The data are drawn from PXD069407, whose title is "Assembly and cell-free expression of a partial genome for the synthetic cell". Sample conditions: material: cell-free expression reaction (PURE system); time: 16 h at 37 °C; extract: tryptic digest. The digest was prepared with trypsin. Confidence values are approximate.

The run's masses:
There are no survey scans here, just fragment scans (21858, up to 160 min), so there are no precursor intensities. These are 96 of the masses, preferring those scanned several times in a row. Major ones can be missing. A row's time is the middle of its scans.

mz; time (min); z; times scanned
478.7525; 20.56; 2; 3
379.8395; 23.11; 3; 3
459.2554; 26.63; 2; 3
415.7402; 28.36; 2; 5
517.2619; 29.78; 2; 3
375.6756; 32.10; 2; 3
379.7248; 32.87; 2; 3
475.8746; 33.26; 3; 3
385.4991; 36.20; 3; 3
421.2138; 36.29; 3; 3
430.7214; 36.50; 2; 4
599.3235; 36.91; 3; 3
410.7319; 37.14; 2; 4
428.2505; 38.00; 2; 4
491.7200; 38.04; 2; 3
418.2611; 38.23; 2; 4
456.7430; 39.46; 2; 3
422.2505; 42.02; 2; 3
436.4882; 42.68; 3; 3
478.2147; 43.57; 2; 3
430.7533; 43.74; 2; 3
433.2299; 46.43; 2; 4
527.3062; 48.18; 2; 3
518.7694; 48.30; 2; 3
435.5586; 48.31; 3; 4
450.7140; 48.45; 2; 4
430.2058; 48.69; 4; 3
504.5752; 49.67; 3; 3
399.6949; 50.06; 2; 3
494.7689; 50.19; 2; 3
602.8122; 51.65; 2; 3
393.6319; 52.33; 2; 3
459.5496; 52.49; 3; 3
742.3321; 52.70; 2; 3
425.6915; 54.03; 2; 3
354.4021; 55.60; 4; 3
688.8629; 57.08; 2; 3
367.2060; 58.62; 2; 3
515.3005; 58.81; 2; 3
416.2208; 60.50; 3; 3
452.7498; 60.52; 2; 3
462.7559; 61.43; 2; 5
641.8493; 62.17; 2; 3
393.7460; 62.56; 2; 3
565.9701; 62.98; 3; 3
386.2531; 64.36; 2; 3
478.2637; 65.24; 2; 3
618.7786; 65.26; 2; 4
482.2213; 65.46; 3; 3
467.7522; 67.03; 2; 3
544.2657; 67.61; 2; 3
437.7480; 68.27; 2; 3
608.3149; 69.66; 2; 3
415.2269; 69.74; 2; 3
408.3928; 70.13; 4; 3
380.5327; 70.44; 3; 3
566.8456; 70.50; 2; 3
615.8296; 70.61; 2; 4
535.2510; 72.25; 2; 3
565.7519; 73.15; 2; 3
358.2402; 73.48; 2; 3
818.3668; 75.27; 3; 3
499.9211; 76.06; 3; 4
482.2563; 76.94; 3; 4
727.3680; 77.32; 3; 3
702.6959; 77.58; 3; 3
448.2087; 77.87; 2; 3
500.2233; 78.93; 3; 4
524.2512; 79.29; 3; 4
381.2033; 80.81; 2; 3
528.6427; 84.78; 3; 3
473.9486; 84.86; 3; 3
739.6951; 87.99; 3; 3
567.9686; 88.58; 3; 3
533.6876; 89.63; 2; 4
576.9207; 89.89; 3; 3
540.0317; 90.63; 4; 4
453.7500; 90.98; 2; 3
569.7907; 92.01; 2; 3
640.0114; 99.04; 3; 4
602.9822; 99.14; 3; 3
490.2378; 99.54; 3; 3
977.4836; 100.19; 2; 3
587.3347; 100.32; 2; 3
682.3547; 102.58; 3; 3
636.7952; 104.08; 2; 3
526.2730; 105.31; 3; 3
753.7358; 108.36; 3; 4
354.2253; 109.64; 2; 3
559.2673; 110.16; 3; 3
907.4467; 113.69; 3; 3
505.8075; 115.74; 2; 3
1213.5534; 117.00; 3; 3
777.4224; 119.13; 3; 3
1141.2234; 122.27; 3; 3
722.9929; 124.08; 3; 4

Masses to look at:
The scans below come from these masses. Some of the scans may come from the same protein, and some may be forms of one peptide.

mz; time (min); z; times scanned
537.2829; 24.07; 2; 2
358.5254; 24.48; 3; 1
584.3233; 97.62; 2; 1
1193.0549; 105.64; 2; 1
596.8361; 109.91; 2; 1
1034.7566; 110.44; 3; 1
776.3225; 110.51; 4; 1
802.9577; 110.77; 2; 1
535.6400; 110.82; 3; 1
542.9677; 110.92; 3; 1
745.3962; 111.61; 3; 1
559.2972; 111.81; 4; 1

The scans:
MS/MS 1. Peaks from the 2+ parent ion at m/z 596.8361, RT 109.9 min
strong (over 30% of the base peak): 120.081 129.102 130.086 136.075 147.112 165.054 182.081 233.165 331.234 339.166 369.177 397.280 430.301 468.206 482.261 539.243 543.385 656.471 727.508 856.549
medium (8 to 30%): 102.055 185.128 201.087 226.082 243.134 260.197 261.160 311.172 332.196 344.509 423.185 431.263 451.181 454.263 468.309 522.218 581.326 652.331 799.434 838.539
Peak annotations: 182.081 = y1 +Y; 261.160 = b2 +FL; 332.196 = b3 +A; 431.263 = b4 +V; 799.434 = b8; 233.165 = a2; 369.177 = internal PAEA; 482.261 = internal PAEAL; 581.326 = internal PAEALV; 102.055 = imm(E); 120.081 = imm(F); 136.075 = imm(Y)
Proposed sequence: FLAVPAEALVY, probability 85% or anything else, probability 15%
Protein: Glycine--tRNA ligase beta subunit (glyS, P00961, Escherichia coli)

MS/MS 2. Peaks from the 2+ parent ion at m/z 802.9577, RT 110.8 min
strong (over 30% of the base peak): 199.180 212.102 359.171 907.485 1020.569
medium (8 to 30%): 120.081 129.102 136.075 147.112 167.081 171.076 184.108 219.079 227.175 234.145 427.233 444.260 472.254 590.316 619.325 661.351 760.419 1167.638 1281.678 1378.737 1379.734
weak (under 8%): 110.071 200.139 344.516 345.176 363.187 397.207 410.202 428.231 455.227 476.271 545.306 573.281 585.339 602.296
Peak annotations: 147.112 = y1 +K; 234.145 = y2 +S; 363.187 = y3 +E; 476.271 = y4 +I; 590.316 = y5 +N; 661.351 = y6 +A; 760.419 = y7 +V; 907.485 = y8 +F; 1020.569 = y9 +I; 1167.638 = y10 +F; 1281.678 = y11 +N; 1378.737 = y12 +P; 227.175 = b2 +LL; 585.339 = b5 +PNF; 129.102 = y1-H2O; 345.176 = y3-H2O; 573.281 = y5-NH3; 199.180 = a2; 184.108 = internal PN-CO; 212.102 = internal PN; 359.171 = internal PNF; 472.254 = internal LPNF; 619.325 = internal PNFIF; 120.081 = imm(F); 1379.734 = y12 13C
Proposed sequence: LLPNFIFVANIESK, probability 99%
Protein: Glycine--tRNA ligase beta subunit (glyS, P00961, Escherichia coli)

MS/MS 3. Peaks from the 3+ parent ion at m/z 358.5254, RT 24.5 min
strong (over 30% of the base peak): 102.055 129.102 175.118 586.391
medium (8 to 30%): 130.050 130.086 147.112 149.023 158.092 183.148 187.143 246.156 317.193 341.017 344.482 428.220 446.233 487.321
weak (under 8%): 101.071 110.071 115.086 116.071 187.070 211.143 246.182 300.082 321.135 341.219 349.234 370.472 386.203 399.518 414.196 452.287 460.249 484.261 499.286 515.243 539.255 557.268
Peak annotations: 175.118 = y1 +R; 246.156 = y2 +A; 317.193 = y3 +A; 446.233 = y4 +E; 499.286 = b5; 158.092 = y1-NH3; 428.220 = y4-H2O; 557.268 = y5-H2O; 386.203 = internal KADA; 102.055 = imm(E)
Proposed sequence: IKADAEEAAR, probability 99%
Protein: Glycine--tRNA ligase beta subunit (glyS, P00961, Escherichia coli)

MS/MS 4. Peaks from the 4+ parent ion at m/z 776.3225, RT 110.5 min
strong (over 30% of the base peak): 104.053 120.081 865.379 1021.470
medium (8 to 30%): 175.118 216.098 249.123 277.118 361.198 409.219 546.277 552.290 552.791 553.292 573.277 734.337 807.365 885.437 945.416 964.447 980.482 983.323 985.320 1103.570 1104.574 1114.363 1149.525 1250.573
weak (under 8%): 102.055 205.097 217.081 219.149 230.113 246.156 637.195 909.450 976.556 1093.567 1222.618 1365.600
Peak annotations: 175.118 = y1 +R; 246.156 = y2 +A; 409.219 = y3 +Y; 546.277 = y4 +H; 734.337 = y6 +GM; 865.379 = y7 +M; 964.447 = y8 +V; 1021.470 = y9 +G; 1149.525 = y10 +Q; 1250.573 = y11 +T; 1365.600 = y12 +D; 807.365 = y14 2+ +FT; 945.416 = y16 2+ +FE; 637.195 = b3 +C(gsh)DL; 983.323 = b6 +MTN; 1114.363 = b7 +M; 216.098 = internal TN; 217.081 = internal TD; 230.113 = internal TQ; 249.123 = internal FT; 277.118 = internal FE; 102.055 = imm(E); 104.053 = imm(M); 120.081 = imm(F)
Proposed sequence: C(gsh)DLMTNMVFEFTDTQGVMGMHYAR, probability 85% or anything else, probability 15%
Protein: Glycine--tRNA ligase beta subunit (glyS, P00961, Escherichia coli)

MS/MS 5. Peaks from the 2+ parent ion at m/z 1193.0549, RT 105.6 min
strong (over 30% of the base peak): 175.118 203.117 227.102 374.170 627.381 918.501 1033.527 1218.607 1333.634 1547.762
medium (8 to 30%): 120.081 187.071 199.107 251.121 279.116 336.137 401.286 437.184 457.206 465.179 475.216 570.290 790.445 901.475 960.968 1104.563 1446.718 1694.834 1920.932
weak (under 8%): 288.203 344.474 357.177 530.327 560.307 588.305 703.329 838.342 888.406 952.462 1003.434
Peak annotations: 175.118 = y1 +R; 288.203 = y2 +L; 401.286 = y3 +I; 530.327 = y4 +E; 627.381 = y5 +P; 790.445 = y6 +Y; 918.501 = y7 +Q; 1033.527 = y8 +D; 1104.563 = y9 +A; 1218.607 = y10 +N; 1333.634 = y11 +D; 1446.718 = y12 +I; 1547.762 = y13 +T; 1694.834 = y14 +F; 1920.932 = y16 +PE; 960.968 = y16 2+; 279.116 = b2 +FM; 336.137 = b3 +G; 465.179 = b4 +E; 838.342 = b7 +PEF; 901.475 = y7-NH3; 952.462 = y16-NH3 2+; 251.121 = a2; 437.184 = a4; 187.071 = internal GE; 199.107 = internal EP-CO; 227.102 = internal EP; 374.170 = internal PEF; 475.216 = internal PEFT; 588.305 = internal PEFTI; 703.329 = internal PEFTID; 120.081 = imm(F)
Proposed sequence: FMGEPEFTIDNADQYPEILR, probability 99%
Protein: Glycine--tRNA ligase beta subunit (glyS, P00961, Escherichia coli)

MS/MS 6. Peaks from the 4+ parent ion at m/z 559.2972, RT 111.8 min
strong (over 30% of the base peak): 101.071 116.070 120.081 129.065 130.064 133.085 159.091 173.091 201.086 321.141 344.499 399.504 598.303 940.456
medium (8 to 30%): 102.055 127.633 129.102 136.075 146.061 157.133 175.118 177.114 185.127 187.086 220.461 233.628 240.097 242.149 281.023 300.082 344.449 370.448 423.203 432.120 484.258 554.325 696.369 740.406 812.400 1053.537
Peak annotations: 175.118 = y1 +R; 484.258 = y4 +HAT; 598.303 = y5 +N; 812.400 = y7 +DV; 940.456 = y9 +GA; 1053.537 = y10 +I; 242.149 = b2 +IQ; 554.325 = b6; 740.406 = b7 +W; 233.628 = y4-H2O 2+; 101.071 = imm(Q); 102.055 = imm(E); 159.091 = imm(W)
Proposed sequence: IQALAGWIAEQIGADVNHATR, probability 90%
Protein: Glycine--tRNA ligase beta subunit (glyS, P00961, Escherichia coli)

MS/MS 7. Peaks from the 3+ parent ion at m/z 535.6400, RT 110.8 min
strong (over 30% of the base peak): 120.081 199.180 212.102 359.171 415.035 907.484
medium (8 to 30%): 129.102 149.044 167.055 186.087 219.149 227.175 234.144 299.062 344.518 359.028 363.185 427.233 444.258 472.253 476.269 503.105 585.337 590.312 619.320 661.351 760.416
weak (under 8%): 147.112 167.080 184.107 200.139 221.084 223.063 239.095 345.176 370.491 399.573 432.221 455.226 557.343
The same neutral mass as scan 2, at another charge and at about the same time. Recurring here: scan 2's y1, y2, y3, y4, y5, y6, y7 and y8.
Peak annotations: 147.112 = y1 +K; 234.144 = y2 +S; 363.185 = y3 +E; 476.269 = y4 +I; 590.312 = y5 +N; 661.351 = y6 +A; 760.416 = y7 +V; 907.484 = y8 +F; 227.175 = b2 +LL; 585.337 = b5 +PNF; 129.102 = y1-H2O; 345.176 = y3-H2O; 199.180 = a2; 557.343 = a5; 184.107 = internal PN-CO; 186.087 = internal AN; 212.102 = internal PN; 359.171 = internal PNF; 432.221 = internal FVAN; 472.253 = internal LPNF; 619.320 = internal PNFIF; 120.081 = imm(F)
Proposed sequence: LLPNFIFVANIESK, probability 99%
Protein: Glycine--tRNA ligase beta subunit (glyS, P00961, Escherichia coli)

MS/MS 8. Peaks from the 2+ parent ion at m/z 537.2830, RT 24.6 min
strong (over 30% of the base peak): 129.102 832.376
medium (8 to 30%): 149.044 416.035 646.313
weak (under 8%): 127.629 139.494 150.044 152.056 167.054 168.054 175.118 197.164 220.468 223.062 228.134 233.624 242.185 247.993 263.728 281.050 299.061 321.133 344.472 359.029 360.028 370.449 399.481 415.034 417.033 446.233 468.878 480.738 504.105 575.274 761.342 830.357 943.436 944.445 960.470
Peak annotations: 175.118 = y1 +R; 446.233 = y4 +EAA; 575.274 = y5 +E; 646.313 = y6 +A; 761.342 = y7 +D; 832.376 = y8 +A; 960.470 = y9 +K; 480.738 = y9 2+; 242.185 = b2 +IK; 943.436 = y9-NH3; 944.445 = y9-NH3 13C
Proposed sequence: IKADAEEAAR, probability 99%
Protein: Glycine--tRNA ligase beta subunit (glyS, P00961, Escherichia coli)

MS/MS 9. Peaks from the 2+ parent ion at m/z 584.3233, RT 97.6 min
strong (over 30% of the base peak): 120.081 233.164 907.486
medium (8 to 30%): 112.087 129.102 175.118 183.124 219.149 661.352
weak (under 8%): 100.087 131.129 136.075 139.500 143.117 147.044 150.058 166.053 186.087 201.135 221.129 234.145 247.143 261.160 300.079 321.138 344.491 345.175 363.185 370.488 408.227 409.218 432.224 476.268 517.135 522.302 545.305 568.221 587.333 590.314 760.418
Against scan 7, this peptide measures about 437.27 Da lighter. Shared peaks include scan 7's y2, y3, y4, y5, y6, y7 and y8.
Peak annotations: 234.145 = y2 +SK; 363.185 = y3 +E; 476.268 = y4 +I; 590.314 = y5 +N; 661.352 = y6 +A; 760.418 = y7 +V; 907.486 = y8 +F; 261.160 = b2 +FI; 408.227 = b3 +F; 129.102 = y1-H2O; 345.175 = y3-H2O; 233.164 = a2; 186.087 = internal AN; 219.149 = internal FV-CO; 247.143 = internal FV; 432.224 = internal FVAN; 120.081 = imm(F)
Proposed sequence: FIFVANIESK, probability 99%
Protein: Glycine--tRNA ligase beta subunit (glyS, P00961, Escherichia coli)

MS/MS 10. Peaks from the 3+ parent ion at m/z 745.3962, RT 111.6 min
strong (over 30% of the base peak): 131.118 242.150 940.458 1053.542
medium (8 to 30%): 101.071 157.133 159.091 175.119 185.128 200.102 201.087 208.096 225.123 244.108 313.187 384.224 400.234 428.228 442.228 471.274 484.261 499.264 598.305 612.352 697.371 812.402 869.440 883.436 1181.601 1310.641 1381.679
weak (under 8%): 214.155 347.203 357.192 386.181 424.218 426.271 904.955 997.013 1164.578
The same neutral mass as scan 6, in a different charge state and at about the same time. Recurring here: scan 6's b2, y1, y4, y5, y7, y9 and y10.
Peak annotations: 175.119 = y1 +R; 347.203 = y3 +AT; 484.261 = y4 +H; 598.305 = y5 +N; 697.371 = y6 +V; 812.402 = y7 +D; 883.436 = y8 +A; 940.458 = y9 +G; 1053.542 = y10 +I; 1181.601 = y11 +Q; 1310.641 = y12 +E; 1381.679 = y13 +A; 869.440 = y16 2+ +GWI; 904.955 = y17 2+ +A; 997.013 = y19 2+ +AL; 242.150 = b2 +IQ; 313.187 = b3 +A; 426.271 = b4 +L; 1164.578 = y11-NH3; 225.123 = b2-NH3; 214.155 = a2; 157.133 = internal AL-CO; 185.128 = internal AL; 200.102 = internal QA; 201.087 = internal AE; 244.108 = internal GW; 357.192 = internal GWI; 384.224 = internal QALA; 428.228 = internal LAGW; 442.228 = internal IAEQ; 101.071 = imm(Q); 159.091 = imm(W)
Proposed sequence: IQALAGWIAEQIGADVNHATR, probability 99%
Protein: Glycine--tRNA ligase beta subunit (glyS, P00961, Escherichia coli)

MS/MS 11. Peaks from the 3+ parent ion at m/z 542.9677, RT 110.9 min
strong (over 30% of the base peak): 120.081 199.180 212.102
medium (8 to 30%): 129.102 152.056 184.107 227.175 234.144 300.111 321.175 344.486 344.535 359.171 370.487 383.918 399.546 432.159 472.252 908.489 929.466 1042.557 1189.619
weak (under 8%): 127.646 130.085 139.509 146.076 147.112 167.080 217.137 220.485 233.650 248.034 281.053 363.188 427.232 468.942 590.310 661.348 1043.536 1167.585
Peak annotations: none
Proposed sequence: no confident match

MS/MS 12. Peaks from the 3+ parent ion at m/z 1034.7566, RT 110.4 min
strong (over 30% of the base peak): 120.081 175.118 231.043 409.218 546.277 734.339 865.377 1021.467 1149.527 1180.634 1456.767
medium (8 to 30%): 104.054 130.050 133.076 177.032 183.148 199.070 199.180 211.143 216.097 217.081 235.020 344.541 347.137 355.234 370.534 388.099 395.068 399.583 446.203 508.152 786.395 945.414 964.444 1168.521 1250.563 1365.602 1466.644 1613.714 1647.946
The same neutral mass as scan 4, in a different charge state and at about the same time. The peaks in common include that scan's y6, y7, y8, y9, y10, y11, y12 and y16 2+.
Peak annotations: 175.118 = y1 +R; 409.218 = y3 +YA; 546.277 = y4 +H; 734.339 = y6 +GM; 865.377 = y7 +M; 964.444 = y8 +V; 1021.467 = y9 +G; 1149.527 = y10 +Q; 1250.563 = y11 +T; 1365.602 = y12 +D; 1466.644 = y13 +T; 1613.714 = y14 +F; 945.414 = y16 2+ +FE; 199.070 = internal TD-H2O; 216.097 = internal TN; 217.081 = internal TD; 347.137 = internal MTN; 446.203 = internal TNMV; 104.054 = imm(M); 120.081 = imm(F)
Proposed sequence: C(gsh)DLMTNMVFEFTDTQGVMGMHYAR, probability 75% or anything else, probability 25%
Protein: Glycine--tRNA ligase beta subunit (glyS, P00961, Escherichia coli), if the peptide is right

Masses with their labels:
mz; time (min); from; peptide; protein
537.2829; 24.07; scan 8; IKADAEEAAR; glyS
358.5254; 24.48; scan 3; IKADAEEAAR; glyS
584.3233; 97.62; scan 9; FIFVANIESK; glyS
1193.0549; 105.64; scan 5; FMGEPEFTIDNADQYPEILR; glyS
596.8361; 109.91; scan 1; FLAVPAEALVY; glyS
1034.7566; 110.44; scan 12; C(gsh)DLMTNMVFEFTDTQGVMGMHYAR (uncertain); glyS, if the peptide is right
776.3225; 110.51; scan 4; C(gsh)DLMTNMVFEFTDTQGVMGMHYAR; glyS
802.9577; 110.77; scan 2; LLPNFIFVANIESK; glyS
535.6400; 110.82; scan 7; LLPNFIFVANIESK; glyS
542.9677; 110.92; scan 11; unlabelled; -
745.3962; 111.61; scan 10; IQALAGWIAEQIGADVNHATR; glyS
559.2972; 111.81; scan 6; IQALAGWIAEQIGADVNHATR; glyS

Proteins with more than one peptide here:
- Scans 1, 2, 3, 4, 5, 6, 7, 8, 9 and 10: 7 peptides of Glycine--tRNA ligase beta subunit (glyS, P00961, Escherichia coli). These scans cover residues 191-210, 226-235, 269-279, 297-310, 368-388 and 395-418 of its 689 residues. Scan 12 may belong here too.